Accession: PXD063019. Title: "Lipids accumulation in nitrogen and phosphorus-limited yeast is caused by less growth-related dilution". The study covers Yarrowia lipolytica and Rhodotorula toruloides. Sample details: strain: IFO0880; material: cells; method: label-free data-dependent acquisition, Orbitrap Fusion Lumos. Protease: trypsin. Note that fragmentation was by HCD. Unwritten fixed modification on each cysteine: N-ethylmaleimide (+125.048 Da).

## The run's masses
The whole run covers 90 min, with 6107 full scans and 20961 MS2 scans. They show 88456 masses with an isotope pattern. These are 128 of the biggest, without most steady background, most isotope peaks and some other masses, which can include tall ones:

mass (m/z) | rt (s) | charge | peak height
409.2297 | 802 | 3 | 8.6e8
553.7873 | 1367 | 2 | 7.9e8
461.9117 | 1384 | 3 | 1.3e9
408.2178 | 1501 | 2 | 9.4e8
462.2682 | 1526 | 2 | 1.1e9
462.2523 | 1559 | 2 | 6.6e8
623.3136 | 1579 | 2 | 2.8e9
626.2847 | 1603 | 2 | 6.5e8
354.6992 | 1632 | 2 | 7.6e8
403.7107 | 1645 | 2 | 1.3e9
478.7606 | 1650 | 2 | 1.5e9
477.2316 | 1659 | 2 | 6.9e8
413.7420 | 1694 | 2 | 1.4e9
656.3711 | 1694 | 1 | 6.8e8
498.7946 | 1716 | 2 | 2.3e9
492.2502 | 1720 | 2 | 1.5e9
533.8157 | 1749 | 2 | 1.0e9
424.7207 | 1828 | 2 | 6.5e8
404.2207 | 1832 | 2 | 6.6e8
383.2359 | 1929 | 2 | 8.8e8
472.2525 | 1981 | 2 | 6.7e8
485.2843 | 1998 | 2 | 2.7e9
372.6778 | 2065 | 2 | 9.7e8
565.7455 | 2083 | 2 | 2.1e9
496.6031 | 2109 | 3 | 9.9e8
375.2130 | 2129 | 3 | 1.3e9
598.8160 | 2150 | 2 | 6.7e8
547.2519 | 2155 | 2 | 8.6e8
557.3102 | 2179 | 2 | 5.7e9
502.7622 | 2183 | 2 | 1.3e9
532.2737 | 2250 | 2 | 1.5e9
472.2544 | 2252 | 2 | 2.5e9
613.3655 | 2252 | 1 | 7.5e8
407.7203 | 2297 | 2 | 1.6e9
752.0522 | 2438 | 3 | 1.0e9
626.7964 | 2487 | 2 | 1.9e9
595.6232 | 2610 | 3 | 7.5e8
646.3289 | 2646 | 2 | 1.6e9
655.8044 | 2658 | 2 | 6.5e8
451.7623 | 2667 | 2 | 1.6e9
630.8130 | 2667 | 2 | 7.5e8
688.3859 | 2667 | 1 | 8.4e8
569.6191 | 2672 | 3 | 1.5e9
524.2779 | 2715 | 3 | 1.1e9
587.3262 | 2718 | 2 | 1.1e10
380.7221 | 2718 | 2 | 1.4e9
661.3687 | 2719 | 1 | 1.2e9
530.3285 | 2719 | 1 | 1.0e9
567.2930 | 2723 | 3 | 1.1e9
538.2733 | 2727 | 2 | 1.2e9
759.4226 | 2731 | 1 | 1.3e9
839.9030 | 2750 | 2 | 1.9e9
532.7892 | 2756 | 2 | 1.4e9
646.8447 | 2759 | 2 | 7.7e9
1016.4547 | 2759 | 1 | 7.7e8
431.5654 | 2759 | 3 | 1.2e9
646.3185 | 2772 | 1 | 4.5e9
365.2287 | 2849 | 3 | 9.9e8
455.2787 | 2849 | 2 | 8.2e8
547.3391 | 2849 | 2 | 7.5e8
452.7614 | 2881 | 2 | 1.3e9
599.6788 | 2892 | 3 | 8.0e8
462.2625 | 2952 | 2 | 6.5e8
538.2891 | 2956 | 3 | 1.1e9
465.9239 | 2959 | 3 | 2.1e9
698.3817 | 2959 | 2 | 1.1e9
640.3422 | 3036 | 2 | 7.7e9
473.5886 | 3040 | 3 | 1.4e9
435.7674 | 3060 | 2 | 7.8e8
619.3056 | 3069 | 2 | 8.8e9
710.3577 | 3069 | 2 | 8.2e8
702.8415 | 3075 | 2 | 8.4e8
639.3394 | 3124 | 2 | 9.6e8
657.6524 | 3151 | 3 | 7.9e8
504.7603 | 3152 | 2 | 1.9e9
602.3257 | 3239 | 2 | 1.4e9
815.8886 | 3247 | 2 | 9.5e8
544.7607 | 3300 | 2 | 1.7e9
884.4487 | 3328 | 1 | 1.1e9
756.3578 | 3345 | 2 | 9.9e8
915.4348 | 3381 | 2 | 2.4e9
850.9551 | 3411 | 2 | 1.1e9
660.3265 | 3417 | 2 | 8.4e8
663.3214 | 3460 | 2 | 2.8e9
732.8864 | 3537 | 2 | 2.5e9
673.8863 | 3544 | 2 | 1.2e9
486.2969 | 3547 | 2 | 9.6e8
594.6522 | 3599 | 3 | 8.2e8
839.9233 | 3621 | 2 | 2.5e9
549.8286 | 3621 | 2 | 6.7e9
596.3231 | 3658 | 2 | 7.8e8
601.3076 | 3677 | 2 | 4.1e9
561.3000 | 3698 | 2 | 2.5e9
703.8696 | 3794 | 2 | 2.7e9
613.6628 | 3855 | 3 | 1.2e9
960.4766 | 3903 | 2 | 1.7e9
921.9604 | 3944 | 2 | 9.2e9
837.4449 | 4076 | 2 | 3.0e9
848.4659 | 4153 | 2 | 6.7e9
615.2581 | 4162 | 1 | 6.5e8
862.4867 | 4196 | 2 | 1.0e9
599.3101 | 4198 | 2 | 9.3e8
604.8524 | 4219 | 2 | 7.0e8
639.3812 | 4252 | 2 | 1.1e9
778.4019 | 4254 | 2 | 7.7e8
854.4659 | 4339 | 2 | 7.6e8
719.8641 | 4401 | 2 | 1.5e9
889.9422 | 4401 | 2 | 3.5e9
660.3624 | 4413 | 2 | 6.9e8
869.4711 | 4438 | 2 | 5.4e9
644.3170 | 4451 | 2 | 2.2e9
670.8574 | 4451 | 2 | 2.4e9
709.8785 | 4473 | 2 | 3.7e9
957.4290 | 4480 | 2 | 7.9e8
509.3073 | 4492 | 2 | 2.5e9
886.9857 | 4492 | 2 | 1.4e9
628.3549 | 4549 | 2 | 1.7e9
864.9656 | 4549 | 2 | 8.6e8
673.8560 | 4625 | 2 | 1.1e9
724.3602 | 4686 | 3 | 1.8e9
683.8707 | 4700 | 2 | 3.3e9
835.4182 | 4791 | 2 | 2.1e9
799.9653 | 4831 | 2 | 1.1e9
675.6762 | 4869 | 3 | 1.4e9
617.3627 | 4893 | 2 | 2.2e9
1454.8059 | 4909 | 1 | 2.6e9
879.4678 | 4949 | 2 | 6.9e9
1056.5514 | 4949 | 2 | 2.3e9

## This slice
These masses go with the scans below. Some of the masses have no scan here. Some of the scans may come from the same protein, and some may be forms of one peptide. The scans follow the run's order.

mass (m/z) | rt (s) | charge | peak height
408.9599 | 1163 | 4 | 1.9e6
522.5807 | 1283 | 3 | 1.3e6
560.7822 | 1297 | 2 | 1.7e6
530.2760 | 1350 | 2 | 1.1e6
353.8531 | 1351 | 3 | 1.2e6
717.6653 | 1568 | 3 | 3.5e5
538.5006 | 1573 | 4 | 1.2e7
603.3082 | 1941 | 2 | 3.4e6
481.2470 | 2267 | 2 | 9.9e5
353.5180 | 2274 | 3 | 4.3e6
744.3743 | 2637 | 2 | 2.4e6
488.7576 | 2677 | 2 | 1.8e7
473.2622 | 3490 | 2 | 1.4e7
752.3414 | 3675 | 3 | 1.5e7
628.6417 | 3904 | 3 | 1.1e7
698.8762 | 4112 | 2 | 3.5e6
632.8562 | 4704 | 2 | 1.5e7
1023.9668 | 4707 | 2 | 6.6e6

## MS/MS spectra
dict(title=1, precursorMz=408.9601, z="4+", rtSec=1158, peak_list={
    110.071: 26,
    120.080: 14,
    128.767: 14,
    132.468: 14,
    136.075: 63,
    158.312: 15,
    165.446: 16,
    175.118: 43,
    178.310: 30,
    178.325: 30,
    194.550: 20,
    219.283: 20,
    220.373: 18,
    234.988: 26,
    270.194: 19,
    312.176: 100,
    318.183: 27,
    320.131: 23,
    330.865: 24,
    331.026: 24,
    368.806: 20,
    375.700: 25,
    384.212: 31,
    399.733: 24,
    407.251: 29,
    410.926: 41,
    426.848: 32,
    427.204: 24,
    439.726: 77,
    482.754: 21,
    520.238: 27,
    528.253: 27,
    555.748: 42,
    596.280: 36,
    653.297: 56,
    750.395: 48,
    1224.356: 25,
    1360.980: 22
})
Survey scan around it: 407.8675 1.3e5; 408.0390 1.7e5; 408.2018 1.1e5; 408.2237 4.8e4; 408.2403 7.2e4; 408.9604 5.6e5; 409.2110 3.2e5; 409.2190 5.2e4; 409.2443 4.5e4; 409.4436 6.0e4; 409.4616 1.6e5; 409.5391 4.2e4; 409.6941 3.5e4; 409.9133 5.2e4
What each peak is: 110.07: Imm-H, 175.12: y1, 270.19: b2, 312.18: y2, 318.18: b5++, 375.70: b6++, 407.25: b3, 427.20: y3, 439.73: b7++, 528.25: y4, 555.75: y9-NH3++, 750.40: b6
Putative IDs:
- LRHVEDQLNTDHR	very strong
From: BY PROTMAP: gi|472581761|gb|EMS19476.1| anucleate primary sterigmata protein b [Rhodosporidium toruloides NP11] gi|647402497|emb|CDR48730.1| RHTO0S20e00122g1_1 [Rhodosporidium toruloides] (FGENESH: predicted gene_15.2, A0A0K3CQX1)

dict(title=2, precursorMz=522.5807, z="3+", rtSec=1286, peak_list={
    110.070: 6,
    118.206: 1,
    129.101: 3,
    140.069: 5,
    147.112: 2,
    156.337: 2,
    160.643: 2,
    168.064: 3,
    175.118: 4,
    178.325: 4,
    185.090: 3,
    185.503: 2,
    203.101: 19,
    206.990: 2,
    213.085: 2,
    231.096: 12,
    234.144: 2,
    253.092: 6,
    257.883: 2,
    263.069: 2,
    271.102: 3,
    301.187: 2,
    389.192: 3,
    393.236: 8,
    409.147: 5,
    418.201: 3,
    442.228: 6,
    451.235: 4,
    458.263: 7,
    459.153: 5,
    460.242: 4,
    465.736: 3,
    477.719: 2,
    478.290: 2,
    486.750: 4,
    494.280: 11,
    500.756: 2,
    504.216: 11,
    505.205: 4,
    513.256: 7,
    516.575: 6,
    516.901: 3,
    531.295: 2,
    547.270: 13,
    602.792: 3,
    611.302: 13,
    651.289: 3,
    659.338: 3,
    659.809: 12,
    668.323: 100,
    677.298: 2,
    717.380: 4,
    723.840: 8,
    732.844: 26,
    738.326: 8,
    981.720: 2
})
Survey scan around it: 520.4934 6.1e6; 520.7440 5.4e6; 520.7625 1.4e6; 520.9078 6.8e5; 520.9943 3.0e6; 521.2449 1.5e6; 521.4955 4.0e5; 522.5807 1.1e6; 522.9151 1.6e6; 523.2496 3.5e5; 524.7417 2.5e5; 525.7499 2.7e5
What each peak is: 175.12: y1, 203.10: a2, 213.09: b2-H2O, 231.10: b2, 418.20: y3, 465.74: y7++, 516.58: p-H2O+++, 516.90: p-NH3+++, 531.30: y4, 547.27: y8++, 602.79: y9-NH3++, 611.30: y9++, 659.34: y5, 659.81: y10-NH3++, 668.32: y10++, 723.84: y11-H2O++, 732.84: y11++
Putative IDs:
- TENQYRDQLNER	very strong
From: BY PROTMAP: gi|472581761|gb|EMS19476.1| anucleate primary sterigmata protein b [Rhodosporidium toruloides NP11] gi|647402497|emb|CDR48730.1| RHTO0S20e00122g1_1 [Rhodosporidium toruloides] (FGENESH: predicted gene_15.2, A0A0K3CQX1)

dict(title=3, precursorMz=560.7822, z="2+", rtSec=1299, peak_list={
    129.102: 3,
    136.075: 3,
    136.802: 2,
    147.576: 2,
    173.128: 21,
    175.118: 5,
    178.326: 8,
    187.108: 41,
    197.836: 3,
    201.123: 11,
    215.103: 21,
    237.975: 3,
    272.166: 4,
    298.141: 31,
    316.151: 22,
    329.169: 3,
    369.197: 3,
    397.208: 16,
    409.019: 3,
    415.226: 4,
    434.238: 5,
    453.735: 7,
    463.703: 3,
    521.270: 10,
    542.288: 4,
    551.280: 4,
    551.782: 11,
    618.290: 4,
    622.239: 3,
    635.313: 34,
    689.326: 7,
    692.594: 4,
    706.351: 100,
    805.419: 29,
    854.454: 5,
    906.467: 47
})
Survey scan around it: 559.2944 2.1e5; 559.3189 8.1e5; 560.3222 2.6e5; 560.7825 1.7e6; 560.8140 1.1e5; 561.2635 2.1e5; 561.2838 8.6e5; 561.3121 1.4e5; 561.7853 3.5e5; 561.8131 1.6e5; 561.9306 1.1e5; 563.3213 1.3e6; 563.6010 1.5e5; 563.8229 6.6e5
What each peak is: 173.13: int. VT-CO, 175.12: y1, 187.11: a2, 201.12: int. VT, 215.10: b2, 298.14: b3-H2O, 316.15: b3, 397.21: b4-H2O, 434.24: y4, 453.74: y9++, 521.27: y5, 551.78: p-H2O++, 618.29: y6-NH3, 635.31: y6, 689.33: y7-NH3, 706.35: y7, 805.42: y8, 906.47: y9
Putative IDs:
- DVTVANSTSAR	very strong
From: Cell wall surface anchor family protein (AAT19DRAFT_12131, A0A2T0AFE8)

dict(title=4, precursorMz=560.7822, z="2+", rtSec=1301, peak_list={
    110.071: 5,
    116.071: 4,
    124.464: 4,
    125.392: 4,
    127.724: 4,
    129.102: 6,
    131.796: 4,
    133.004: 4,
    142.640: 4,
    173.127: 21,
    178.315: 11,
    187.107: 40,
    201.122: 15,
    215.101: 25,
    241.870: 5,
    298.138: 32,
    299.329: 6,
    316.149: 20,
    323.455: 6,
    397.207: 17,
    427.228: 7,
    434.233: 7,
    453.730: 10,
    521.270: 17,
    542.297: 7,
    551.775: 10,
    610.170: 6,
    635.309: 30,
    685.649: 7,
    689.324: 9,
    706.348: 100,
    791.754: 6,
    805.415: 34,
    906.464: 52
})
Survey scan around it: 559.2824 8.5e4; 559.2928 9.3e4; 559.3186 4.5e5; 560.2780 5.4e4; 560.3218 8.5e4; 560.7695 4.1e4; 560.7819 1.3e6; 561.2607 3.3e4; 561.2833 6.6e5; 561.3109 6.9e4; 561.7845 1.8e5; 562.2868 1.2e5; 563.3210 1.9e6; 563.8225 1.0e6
The same precursor as scan 3 and at about the same time. The peaks in common include scan 3's b3, y4, y5, y6, y7, y8, y9 and y9++.
What each peak is: 173.13: int. VT-CO, 187.11: a2, 201.12: int. VT, 215.10: b2, 298.14: b3-H2O, 316.15: b3, 397.21: b4-H2O, 434.23: y4, 453.73: y9++, 521.27: y5, 551.78: p-H2O++, 635.31: y6, 689.32: y7-NH3, 706.35: y7, 805.42: y8, 906.46: y9
Putative IDs:
- DVTVANSTSAR	very strong
From: Cell wall surface anchor family protein (AAT19DRAFT_12131, A0A2T0AFE8)

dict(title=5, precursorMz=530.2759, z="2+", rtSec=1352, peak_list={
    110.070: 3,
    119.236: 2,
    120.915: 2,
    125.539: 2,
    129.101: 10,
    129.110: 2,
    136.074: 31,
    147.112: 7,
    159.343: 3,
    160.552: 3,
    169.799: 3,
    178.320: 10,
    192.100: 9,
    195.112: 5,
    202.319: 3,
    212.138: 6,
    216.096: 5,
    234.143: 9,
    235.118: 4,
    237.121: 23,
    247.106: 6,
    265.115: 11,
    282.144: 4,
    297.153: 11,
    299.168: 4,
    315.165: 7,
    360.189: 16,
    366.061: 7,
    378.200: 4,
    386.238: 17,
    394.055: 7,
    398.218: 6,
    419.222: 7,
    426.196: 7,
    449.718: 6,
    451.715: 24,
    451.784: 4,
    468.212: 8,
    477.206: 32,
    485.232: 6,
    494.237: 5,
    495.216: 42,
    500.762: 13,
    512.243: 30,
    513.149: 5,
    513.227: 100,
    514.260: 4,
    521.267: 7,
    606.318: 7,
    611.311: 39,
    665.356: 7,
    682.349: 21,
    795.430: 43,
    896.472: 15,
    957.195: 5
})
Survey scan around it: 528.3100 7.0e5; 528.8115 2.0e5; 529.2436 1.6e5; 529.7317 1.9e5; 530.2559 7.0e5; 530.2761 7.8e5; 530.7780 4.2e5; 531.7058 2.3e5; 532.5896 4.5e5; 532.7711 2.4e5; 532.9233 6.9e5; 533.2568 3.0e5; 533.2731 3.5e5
What each peak is: 110.07: Imm-H, 129.10: y1-H2O, 136.07: Imm-Y, 147.11: y1, 237.12: a2, 247.11: b2-H2O, 265.12: b2, 297.15: y5-H2O++, 360.19: b3-H2O, 378.20: b3, 398.22: y7++, 514.26: y4, 521.27: p-H2O++, 611.31: y5, 682.35: y6, 795.43: y7, 896.47: y8
Putative IDs:
- YTLAPHTEK	very strong
From: Glutamate decarboxylase (AAT19DRAFT_10722, A0A2S9ZZK6)

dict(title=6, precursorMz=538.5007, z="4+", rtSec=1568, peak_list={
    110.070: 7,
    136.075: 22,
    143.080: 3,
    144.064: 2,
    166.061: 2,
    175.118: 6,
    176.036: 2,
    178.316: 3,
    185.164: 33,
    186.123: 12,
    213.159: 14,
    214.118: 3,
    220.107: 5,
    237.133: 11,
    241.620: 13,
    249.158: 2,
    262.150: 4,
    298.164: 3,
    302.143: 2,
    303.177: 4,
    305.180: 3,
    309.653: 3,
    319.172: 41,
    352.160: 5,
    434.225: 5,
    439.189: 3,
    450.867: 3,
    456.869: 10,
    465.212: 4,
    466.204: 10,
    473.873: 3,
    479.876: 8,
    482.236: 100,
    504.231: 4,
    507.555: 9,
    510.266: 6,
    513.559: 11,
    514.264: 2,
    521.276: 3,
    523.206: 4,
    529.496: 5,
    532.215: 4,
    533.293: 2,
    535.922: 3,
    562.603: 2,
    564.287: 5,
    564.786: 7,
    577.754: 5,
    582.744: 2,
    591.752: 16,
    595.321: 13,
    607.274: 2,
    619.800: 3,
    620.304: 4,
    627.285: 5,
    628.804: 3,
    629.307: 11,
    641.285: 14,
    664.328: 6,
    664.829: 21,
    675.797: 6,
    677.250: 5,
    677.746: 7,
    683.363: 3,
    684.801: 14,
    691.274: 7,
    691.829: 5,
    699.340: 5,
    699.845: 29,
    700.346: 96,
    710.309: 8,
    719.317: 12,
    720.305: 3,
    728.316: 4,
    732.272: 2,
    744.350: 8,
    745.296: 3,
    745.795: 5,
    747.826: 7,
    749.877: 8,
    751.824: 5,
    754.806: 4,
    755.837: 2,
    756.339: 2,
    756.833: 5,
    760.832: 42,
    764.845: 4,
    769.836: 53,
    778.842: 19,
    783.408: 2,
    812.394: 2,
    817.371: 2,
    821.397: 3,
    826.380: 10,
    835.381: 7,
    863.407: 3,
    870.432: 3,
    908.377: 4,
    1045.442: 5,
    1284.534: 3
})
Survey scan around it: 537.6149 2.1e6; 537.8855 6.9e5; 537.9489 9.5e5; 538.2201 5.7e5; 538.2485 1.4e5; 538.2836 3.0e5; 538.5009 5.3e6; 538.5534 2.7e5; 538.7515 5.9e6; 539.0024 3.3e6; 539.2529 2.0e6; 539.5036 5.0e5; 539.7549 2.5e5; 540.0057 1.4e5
What each peak is: 110.07: Imm-H, 136.08: Imm-Y, 175.12: y1, 237.13: b2, 241.62: y4++, 262.15: y2, 298.16: y5++, 302.14: y3-NH3, 319.17: y3, 352.16: b3, 456.87: b12+++, 465.21: y4-NH3, 466.20: b4, 482.24: y4, 562.60: y15+++, 582.74: b10-H2O++, 591.75: b10++, 595.32: y5, 641.29: b11++, 675.80: b12-H2O++, 684.80: b12++, 719.32: b13-H2O++, 728.32: b13++, 744.35: y13++, 769.84: b14-H2O++, 778.84: b14++, 783.41: y7, 826.38: b15-H2O++, 835.38: b15++, 870.43: y8, 908.38: b8, 1045.44: b9
Putative IDs:
- VHDNPTEDHHVSSTIYGSR	very strong
From: Glutamate decarboxylase (AAT19DRAFT_10722, A0A2S9ZZK6)

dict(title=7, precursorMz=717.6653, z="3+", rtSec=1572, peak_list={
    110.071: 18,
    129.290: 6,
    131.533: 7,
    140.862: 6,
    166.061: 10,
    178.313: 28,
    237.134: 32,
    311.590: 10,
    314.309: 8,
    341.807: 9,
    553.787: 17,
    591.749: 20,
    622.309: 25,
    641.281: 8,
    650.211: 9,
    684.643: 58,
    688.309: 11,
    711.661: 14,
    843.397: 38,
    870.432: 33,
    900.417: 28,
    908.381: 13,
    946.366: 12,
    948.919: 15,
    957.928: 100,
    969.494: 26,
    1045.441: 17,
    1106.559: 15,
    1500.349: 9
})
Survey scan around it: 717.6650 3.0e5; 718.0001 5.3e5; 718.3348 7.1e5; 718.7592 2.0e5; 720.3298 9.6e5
The same neutral mass as scan 6, at another charge and at about the same time. Shared peaks include scan 6's b2, b8, b9, b10++, b11++ and y8.
What each peak is: 110.07: Imm-H, 237.13: b2, 553.79: y10++, 591.75: b10++, 622.31: y11++, 641.28: b11++, 684.64: y18+++, 711.66: p-H2O+++, 843.40: y15++, 870.43: y8, 900.42: y16++, 908.38: b8, 948.92: y17-H2O++, 957.93: y17++, 969.49: y9, 1045.44: b9, 1106.56: y10
Putative IDs:
- VHDNPTEDHHVSSTIYGSR	strong
From: Glutamate decarboxylase (AAT19DRAFT_10722, A0A2S9ZZK6)

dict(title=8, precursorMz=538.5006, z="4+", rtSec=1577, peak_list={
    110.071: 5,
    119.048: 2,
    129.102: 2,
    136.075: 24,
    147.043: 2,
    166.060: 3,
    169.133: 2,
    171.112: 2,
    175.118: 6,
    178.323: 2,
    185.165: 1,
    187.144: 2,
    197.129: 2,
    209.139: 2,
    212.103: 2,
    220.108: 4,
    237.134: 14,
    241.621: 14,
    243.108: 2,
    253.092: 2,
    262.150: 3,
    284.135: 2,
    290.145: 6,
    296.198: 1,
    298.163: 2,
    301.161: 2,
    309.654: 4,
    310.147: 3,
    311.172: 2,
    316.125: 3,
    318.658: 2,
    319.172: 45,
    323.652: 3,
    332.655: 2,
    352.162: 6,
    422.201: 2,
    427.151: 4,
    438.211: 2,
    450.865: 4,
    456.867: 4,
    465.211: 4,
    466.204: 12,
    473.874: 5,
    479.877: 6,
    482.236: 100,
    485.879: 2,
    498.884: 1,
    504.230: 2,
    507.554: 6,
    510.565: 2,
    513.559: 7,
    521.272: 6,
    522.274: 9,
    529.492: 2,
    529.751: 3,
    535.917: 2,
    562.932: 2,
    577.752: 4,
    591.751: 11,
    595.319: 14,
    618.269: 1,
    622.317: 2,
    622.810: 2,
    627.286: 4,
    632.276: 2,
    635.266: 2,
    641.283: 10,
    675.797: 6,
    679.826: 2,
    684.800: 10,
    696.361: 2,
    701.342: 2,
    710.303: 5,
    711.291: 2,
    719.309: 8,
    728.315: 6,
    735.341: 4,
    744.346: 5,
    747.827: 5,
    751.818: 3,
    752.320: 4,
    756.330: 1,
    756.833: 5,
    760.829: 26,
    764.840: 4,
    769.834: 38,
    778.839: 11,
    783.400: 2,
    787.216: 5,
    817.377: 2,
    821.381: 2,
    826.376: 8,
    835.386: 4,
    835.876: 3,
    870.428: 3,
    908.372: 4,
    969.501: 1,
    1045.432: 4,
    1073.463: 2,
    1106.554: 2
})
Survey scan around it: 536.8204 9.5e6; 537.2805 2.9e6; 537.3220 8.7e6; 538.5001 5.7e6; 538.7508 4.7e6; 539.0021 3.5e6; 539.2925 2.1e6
Same precursor as scan 6 and at about the same time. The peaks in common include that scan's y3, y4, y4++, y5, y5++, y7, y8 and y13++.
What each peak is: 110.07: Imm-H, 136.08: Imm-Y, 175.12: y1, 209.14: a2, 212.10: int. NP, 237.13: b2, 241.62: y4++, 253.09: int. HD, 262.15: y2, 298.16: y5++, 301.16: y3-H2O, 319.17: y3, 323.65: b6-H2O++, 332.66: b6++, 352.16: b3, 438.21: a4, 456.87: b12+++, 465.21: y4-NH3, 466.20: b4, 482.24: y4, 485.88: b13+++, 591.75: b10++, 595.32: y5, 622.32: y11++, 632.28: b11-H2O++, 641.28: b11++, 675.80: b12-H2O++, 679.83: y12++, 684.80: b12++, 696.36: y6, 719.31: b13-H2O++, 728.32: b13++, 735.34: y13-H2O++, 744.35: y13++, 769.83: b14-H2O++, 778.84: b14++, 783.40: y7, 826.38: b15-H2O++, 835.39: b15++, 870.43: y8, 908.37: b8, 969.50: y9, 1045.43: b9, 1106.55: y10
Putative IDs:
- VHDNPTEDHHVSSTIYGSR	very strong
From: Glutamate decarboxylase (AAT19DRAFT_10722, A0A2S9ZZK6)

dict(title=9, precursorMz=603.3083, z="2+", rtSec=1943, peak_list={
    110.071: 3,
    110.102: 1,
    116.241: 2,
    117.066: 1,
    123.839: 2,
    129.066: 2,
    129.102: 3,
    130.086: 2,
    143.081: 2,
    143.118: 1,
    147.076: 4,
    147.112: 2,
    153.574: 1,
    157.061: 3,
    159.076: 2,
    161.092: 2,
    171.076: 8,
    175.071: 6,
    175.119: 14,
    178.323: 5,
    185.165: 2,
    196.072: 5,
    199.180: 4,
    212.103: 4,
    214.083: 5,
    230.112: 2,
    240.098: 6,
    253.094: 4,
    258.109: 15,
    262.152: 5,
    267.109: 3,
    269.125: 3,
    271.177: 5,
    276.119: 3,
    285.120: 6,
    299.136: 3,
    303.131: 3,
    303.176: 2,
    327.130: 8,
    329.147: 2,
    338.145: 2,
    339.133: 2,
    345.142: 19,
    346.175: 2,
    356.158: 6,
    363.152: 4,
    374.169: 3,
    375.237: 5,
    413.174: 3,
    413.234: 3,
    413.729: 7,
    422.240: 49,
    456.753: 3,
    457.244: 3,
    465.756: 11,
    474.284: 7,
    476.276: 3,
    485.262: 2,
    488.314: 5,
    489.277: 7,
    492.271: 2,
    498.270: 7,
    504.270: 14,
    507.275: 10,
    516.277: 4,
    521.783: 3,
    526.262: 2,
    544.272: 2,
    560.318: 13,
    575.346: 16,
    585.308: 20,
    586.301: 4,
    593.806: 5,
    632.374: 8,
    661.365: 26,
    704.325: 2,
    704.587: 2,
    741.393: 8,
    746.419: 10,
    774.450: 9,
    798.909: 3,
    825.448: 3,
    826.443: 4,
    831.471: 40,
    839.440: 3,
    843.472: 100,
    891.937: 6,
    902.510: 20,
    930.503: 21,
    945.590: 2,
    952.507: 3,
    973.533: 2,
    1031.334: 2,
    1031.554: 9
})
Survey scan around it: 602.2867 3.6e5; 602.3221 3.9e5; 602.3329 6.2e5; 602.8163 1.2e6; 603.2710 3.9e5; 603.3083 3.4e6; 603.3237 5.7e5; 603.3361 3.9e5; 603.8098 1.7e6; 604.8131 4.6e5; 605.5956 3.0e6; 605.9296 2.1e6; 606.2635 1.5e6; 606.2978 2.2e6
What each peak is: 147.08: a2, 157.06: b2-H2O, 175.07: b2, 175.12: y1, 212.10: int. PN, 258.11: b3-H2O, 262.15: y2, 269.13: int. PNG, 276.12: b3, 299.14: int. SPN, 345.14: b4-H2O, 356.16: int. SPNG, 363.15: b4, 375.24: y3, 413.23: y8-H2O++, 413.73: y8-NH3++, 422.24: y8++, 456.75: y9-H2O++, 457.24: y9-NH3++, 465.76: y9++, 507.28: y10-H2O++, 516.28: y10++, 575.35: y5, 632.37: y6, 746.42: y7, 826.44: y8-NH3, 843.47: y8, 930.50: y9, 1031.55: y10
Putative IDs:
- SSTSPNGSILSR	very strong
From: Cell wall surface anchor family protein (AAT19DRAFT_12131, A0A2T0AFE8)

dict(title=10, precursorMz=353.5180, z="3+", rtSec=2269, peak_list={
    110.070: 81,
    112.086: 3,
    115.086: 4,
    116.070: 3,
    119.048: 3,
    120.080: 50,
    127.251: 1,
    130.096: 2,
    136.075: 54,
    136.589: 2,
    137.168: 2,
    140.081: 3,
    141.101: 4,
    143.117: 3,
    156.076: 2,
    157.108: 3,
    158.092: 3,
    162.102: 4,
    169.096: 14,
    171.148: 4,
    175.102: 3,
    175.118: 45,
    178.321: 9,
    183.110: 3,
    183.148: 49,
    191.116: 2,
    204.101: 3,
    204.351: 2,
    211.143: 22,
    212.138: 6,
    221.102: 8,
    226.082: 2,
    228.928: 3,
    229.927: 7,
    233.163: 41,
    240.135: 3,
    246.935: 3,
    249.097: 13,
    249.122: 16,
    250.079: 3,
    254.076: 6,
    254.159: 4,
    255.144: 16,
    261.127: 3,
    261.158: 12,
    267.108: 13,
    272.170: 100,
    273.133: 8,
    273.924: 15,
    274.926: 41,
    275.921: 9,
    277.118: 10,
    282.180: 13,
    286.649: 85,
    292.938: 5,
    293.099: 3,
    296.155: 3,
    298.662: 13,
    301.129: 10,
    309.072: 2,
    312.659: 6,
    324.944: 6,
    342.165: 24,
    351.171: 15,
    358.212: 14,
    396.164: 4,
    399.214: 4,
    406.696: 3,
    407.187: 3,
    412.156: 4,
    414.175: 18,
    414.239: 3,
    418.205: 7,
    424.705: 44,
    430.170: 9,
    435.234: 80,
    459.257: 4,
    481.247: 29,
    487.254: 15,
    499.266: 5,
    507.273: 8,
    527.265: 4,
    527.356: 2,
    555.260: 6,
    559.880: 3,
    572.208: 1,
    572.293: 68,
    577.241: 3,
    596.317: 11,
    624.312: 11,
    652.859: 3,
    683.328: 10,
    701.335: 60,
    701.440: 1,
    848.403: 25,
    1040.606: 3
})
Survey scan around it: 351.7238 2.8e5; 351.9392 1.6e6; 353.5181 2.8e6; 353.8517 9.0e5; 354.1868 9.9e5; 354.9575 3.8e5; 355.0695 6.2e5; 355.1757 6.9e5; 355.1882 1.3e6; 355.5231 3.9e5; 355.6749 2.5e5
What each peak is: 110.07: Imm-H, 112.09: Imm-R-NH3, 120.08: Imm-F, 136.08: Imm-Y, 136.59: y2++, 157.11: y1-H2O, 158.09: y1-NH3, 175.12: y1, 183.15: a2, 211.14: b2, 233.16: int. LF-CO, 249.10: int. EH-H2O, 249.12: int. FE-CO, 254.16: y2-H2O, 255.14: y2-NH3, 261.16: int. LF, 267.11: int. EH, 272.17: y2, 273.13: int. HY-CO, 277.12: int. FE, 286.65: y4++, 301.13: int. HY, 312.66: b5++, 342.17: y5-H2O++, 351.17: y5++, 358.21: b3, 396.16: int. FEH-H2O, 414.18: int. FEH, 418.21: y3-NH3, 424.71: y6++, 430.17: int. EHY, 435.23: y3, 459.26: a4, 481.25: y7++, 487.25: b4, 555.26: y4-NH3, 572.29: y4, 577.24: int. FEHY, 596.32: a5, 624.31: b5, 683.33: y5-H2O, 701.34: y5, 848.40: y6
Putative IDs:
- PLFEHYPR	very strong
From: Symplekin tight junction protein C terminal-domain containing protein (FGENESH: predicted gene_9.101, A0A0K3CGS5)

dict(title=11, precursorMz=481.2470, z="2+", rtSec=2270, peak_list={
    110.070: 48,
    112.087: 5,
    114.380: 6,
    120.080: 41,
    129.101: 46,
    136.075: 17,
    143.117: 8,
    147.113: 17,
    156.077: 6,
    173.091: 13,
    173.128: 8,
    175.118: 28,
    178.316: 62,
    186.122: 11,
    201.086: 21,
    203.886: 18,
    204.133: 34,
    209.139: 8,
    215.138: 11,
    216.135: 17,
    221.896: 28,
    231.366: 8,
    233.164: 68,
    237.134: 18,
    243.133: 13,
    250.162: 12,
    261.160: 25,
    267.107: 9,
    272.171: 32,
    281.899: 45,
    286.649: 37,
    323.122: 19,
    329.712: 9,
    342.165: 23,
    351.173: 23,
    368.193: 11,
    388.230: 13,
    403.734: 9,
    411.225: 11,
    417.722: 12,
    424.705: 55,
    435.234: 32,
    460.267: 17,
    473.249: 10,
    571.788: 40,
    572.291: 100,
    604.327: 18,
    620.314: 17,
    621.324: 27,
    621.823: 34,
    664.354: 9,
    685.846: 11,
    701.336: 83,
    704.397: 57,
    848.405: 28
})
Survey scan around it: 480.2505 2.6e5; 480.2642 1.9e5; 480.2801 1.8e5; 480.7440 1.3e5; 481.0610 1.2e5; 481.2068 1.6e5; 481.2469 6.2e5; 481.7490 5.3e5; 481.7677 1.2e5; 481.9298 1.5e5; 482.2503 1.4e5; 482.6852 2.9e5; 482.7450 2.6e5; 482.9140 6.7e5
Against scan 10, the neutral mass is about 97.05 Da lighter. The peaks in common include scan 10's y2, y3, y4, y4++, y5, y5++, y6 and y6++. Shifted by that mass: that scan's b3 to 261.16 (b2 here).
What each peak is: 110.07: Imm-H, 112.09: Imm-R-NH3, 120.08: Imm-F, 136.08: Imm-Y, 175.12: y1, 233.16: a2, 261.16: b2, 267.11: int. EH, 272.17: y2, 286.65: y4++, 342.17: y5-H2O++, 351.17: y5++, 424.71: y6++, 435.23: y3, 572.29: y4, 701.34: y5, 848.41: y6
Putative IDs:
- LFEHYPR	very strong
From: Symplekin tight junction protein C terminal-domain containing protein (FGENESH: predicted gene_9.101, A0A0K3CGS5)

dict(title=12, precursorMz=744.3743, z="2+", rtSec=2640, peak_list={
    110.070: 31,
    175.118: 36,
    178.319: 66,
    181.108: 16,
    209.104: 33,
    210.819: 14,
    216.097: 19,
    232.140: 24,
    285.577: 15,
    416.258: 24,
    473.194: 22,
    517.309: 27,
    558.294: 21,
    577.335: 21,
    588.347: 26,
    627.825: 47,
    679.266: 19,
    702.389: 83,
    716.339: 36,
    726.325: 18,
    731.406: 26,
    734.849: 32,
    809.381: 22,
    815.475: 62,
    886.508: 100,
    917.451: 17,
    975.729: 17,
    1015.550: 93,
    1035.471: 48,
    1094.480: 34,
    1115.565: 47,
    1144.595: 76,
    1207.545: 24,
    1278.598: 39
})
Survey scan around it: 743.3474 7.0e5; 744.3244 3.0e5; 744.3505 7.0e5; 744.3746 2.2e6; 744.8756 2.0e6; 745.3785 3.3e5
What each peak is: 175.12: y1, 216.10: b2, 232.14: y2, 416.26: y4, 473.19: b4, 517.31: y5, 588.35: y6, 627.83: y12-H2O++, 702.39: y7, 815.48: y8, 886.51: y9, 1015.55: y10, 1144.60: y11
Putative IDs:
- TNQEEAINATLAGR	very strong
From: DNA 3'-5' helicase (FGENESH: predicted gene_14.2, A0A0K3CTP2)

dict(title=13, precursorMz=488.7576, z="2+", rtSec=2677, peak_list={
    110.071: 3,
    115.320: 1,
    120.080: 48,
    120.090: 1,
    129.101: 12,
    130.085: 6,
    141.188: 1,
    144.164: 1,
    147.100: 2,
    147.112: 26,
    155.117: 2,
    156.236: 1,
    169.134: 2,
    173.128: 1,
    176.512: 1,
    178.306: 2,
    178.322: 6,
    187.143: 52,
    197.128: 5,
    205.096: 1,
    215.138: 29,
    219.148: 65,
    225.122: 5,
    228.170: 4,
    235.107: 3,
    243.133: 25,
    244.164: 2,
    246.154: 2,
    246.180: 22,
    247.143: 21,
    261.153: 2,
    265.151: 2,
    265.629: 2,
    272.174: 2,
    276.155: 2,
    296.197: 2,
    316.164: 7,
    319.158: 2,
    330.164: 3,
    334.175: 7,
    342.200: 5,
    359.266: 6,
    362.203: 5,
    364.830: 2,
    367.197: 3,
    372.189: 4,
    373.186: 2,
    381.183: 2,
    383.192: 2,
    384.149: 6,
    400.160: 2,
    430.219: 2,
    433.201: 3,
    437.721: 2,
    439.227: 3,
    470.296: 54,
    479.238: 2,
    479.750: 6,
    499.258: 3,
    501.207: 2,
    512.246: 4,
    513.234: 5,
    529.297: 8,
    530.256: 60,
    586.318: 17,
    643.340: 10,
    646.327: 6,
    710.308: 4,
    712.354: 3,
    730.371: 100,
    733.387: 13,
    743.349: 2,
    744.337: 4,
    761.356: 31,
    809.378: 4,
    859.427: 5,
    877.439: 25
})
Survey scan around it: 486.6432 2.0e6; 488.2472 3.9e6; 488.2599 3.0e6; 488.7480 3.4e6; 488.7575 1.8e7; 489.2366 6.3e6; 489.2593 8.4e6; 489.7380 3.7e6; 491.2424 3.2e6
What each peak is: 120.08: Imm-F, 129.10: y1-H2O, 130.09: y1-NH3, 147.11: y1, 219.15: a2, 235.11: int. FS, 247.14: b2, 265.63: y5++, 316.16: b3-H2O, 319.16: y3, 334.18: b3, 384.15: int. PNGD, 430.22: y8-H2O++, 433.20: y4, 439.23: y8++, 479.75: p-H2O++, 512.25: y5-H2O, 513.23: y5-NH3, 530.26: y5, 643.34: y6, 712.35: y7-H2O, 730.37: y7, 859.43: y8-H2O, 877.44: y8
Putative IDs:
- VFSLPNGDK	very strong
From: Autophagy-related protein 18 (Rt10032_c09g4064, A0A511KI58)

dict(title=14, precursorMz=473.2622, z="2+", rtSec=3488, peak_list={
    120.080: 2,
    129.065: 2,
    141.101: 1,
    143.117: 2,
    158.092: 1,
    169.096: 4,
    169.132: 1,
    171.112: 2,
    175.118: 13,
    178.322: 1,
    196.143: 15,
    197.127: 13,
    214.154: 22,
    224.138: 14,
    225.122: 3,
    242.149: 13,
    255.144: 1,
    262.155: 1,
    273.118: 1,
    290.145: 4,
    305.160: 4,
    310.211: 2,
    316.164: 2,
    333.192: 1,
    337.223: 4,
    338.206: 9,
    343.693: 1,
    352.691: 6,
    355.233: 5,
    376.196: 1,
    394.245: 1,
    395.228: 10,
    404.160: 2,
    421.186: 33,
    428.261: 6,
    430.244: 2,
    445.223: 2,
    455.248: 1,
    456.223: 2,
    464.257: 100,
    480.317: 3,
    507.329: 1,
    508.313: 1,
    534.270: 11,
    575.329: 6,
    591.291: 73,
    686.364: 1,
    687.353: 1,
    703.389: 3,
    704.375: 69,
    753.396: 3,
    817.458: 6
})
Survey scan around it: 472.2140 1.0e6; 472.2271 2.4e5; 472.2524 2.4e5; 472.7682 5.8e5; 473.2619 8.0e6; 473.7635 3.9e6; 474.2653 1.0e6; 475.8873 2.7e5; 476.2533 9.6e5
What each peak is: 143.12: int. LG-CO, 158.09: y1-NH3, 171.11: int. LG, 175.12: y1, 214.15: a2, 224.14: b2-H2O, 225.12: b2-NH3, 242.15: b2, 273.12: y2-NH3, 290.15: y2, 337.22: b3-H2O, 338.21: b3-NH3, 352.69: y6++, 355.23: b3, 394.25: b4-H2O, 395.23: b4-NH3, 404.16: y3-NH3, 421.19: y3, 464.26: p-H2O++, 507.33: b5-H2O, 508.31: b5-NH3, 534.27: y4, 591.29: y5, 686.36: y6-H2O, 687.35: y6-NH3, 704.38: y6, 753.40: b7-H2O, 817.46: y7
Putative IDs:
- QLLGIMDR	very strong
From: RNA helicase (FGENESH: predicted gene_10.263, A0A0K3CM74)

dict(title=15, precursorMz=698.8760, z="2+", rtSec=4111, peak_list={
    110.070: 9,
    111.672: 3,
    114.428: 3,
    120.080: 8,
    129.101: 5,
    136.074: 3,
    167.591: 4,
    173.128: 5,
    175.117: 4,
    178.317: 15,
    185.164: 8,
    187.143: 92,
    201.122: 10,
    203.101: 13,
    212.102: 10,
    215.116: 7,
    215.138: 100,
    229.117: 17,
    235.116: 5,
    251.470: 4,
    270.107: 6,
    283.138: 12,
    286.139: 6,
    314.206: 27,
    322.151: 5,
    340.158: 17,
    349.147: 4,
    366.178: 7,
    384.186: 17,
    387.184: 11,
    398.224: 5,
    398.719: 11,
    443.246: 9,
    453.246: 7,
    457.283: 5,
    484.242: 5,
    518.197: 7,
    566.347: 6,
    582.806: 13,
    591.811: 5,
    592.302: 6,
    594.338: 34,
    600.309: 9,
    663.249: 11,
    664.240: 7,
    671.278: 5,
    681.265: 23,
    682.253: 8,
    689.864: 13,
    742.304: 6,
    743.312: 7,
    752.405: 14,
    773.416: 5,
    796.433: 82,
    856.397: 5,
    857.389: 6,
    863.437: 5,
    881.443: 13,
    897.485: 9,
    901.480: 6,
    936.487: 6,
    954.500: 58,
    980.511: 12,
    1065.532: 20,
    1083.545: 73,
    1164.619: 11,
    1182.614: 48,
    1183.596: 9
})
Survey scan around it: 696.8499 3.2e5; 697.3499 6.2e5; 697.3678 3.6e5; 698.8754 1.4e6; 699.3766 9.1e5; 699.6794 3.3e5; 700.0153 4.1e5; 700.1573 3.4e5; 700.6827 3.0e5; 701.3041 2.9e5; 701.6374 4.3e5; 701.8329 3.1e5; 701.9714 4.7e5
What each peak is: 110.07: Imm-H, 120.08: Imm-F, 187.14: a2, 201.12: int. VE-CO, 203.10: y2, 215.14: b2, 229.12: int. VE, 235.12: int. HP, 286.14: int. VEG, 314.21: b3, 322.15: y3-H2O, 340.16: y3, 387.18: int. VEGT, 398.72: y7++, 443.25: b4, 453.25: y4, 582.81: y11-H2O++, 591.81: y11++, 594.34: int. PVFLH, 600.31: y5, 689.86: p-H2O++, 796.43: y7, 897.49: y8, 936.49: y9-H2O, 954.50: y9, 1065.53: y10-H2O, 1083.55: y10, 1164.62: y11-H2O, 1182.61: y11
Putative IDs:
- TLVEGTPVFLHPS	very strong
From: RNA helicase (FGENESH: predicted gene_10.263, A0A0K3CM74)

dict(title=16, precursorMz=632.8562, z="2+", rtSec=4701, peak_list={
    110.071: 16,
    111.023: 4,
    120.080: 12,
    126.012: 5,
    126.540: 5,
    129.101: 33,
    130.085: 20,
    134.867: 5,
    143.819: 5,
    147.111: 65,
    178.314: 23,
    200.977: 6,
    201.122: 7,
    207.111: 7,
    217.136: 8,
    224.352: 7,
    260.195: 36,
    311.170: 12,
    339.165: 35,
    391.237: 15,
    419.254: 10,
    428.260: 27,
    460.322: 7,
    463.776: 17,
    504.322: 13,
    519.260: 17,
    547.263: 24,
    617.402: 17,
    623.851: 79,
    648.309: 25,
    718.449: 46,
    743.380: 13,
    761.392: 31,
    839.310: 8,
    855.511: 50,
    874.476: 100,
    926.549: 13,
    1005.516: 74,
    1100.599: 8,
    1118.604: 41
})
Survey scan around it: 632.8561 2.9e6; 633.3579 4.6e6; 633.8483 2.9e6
What each peak is: 110.07: Imm-H, 129.10: y1-H2O, 130.09: y1-NH3, 147.11: y1, 260.20: y2, 311.17: a3, 339.17: b3, 391.24: y3, 419.25: y7-H2O++, 428.26: y7++, 463.78: y8++, 504.32: y4, 547.26: b5, 617.40: y5, 623.85: p-H2O++, 648.31: b6, 718.45: y6, 743.38: b7-H2O, 761.39: b7, 855.51: y7, 874.48: b8, 926.55: y8, 1005.52: b9, 1100.60: b10-H2O, 1118.60: b10
Putative IDs:
- [Gln->pyro-Glu]-QNLAHTILMLK	very strong
From: RNA helicase (FGENESH: predicted gene_10.263, A0A0K3CM74)

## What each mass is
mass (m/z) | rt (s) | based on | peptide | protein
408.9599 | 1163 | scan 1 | LRHVEDQLNTDHR | BY PROTMAP: gi|472581761|gb|EMS19476.1| anucleate primary sterigmata protein b [Rhodosporidium toruloides NP11] gi|647402497|emb|CDR48730.1| RHTO0S20e00122g1_1 [Rhodosporidium toruloides] (A0A0K3CQX1)
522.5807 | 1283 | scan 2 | TENQYRDQLNER | BY PROTMAP: gi|472581761|gb|EMS19476.1| anucleate primary sterigmata protein b [Rhodosporidium toruloides NP11] gi|647402497|emb|CDR48730.1| RHTO0S20e00122g1_1 [Rhodosporidium toruloides] (A0A0K3CQX1)
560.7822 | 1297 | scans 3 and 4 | DVTVANSTSAR | Cell wall surface anchor family protein (A0A2T0AFE8)
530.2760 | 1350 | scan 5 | YTLAPHTEK | Glutamate decarboxylase (A0A2S9ZZK6)
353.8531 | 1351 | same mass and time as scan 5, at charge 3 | YTLAPHTEK | Glutamate decarboxylase (A0A2S9ZZK6)
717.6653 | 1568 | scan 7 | VHDNPTEDHHVSSTIYGSR | Glutamate decarboxylase (A0A2S9ZZK6)
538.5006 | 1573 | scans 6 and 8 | VHDNPTEDHHVSSTIYGSR | Glutamate decarboxylase (A0A2S9ZZK6)
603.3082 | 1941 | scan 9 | SSTSPNGSILSR | Cell wall surface anchor family protein (A0A2T0AFE8)
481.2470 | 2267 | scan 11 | LFEHYPR | Symplekin tight junction protein C terminal-domain containing protein (A0A0K3CGS5)
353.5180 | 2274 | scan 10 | PLFEHYPR | Symplekin tight junction protein C terminal-domain containing protein (A0A0K3CGS5)
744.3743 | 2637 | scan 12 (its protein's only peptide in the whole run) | TNQEEAINATLAGR | DNA 3'-5' helicase (A0A0K3CTP2) (rests on one peptide)
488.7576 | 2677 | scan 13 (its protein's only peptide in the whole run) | VFSLPNGDK | Autophagy-related protein 18 (A0A511KI58) (rests on one peptide)
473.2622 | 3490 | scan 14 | QLLGIMDR | RNA helicase (A0A0K3CM74)
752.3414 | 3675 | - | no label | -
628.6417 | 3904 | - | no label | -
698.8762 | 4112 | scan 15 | TLVEGTPVFLHPS | RNA helicase (A0A0K3CM74)
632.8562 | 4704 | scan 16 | [Gln->pyro-Glu]-QNLAHTILMLK | RNA helicase (A0A0K3CM74)
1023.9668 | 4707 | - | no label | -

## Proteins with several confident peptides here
- Scans 1 and 2: 2 peptides of BY PROTMAP: gi|472581761|gb|EMS19476.1| anucleate primary sterigmata protein b [Rhodosporidium toruloides NP11] gi|647402497|emb|CDR48730.1| RHTO0S20e00122g1_1 [Rhodosporidium toruloides] (FGENESH: predicted gene_15.2, A0A0K3CQX1). These scans cover residues 894-906 and 911-922 of its 1194 residues.
- Scans 3, 4 and 9: 2 peptides of Cell wall surface anchor family protein (AAT19DRAFT_12131, A0A2T0AFE8). These scans cover residues 187-197 and 968-979 of its 1634 residues.
- Scans 5, 6, 7 and 8: 2 peptides of Glutamate decarboxylase (AAT19DRAFT_10722, A0A2S9ZZK6). These scans cover residues 58-76 and 466-474 of its 560 residues.
- Scans 10 and 11: 2 peptides of Symplekin tight junction protein C terminal-domain containing protein (FGENESH: predicted gene_9.101, A0A0K3CGS5). These scans cover residues 719-726 of its 1040 residues.
- Scans 14, 15 and 16: 3 peptides of RNA helicase (FGENESH: predicted gene_10.263, A0A0K3CM74). These scans cover residues 927-937, 1086-1093 and 1131-1143 of its 1272 residues.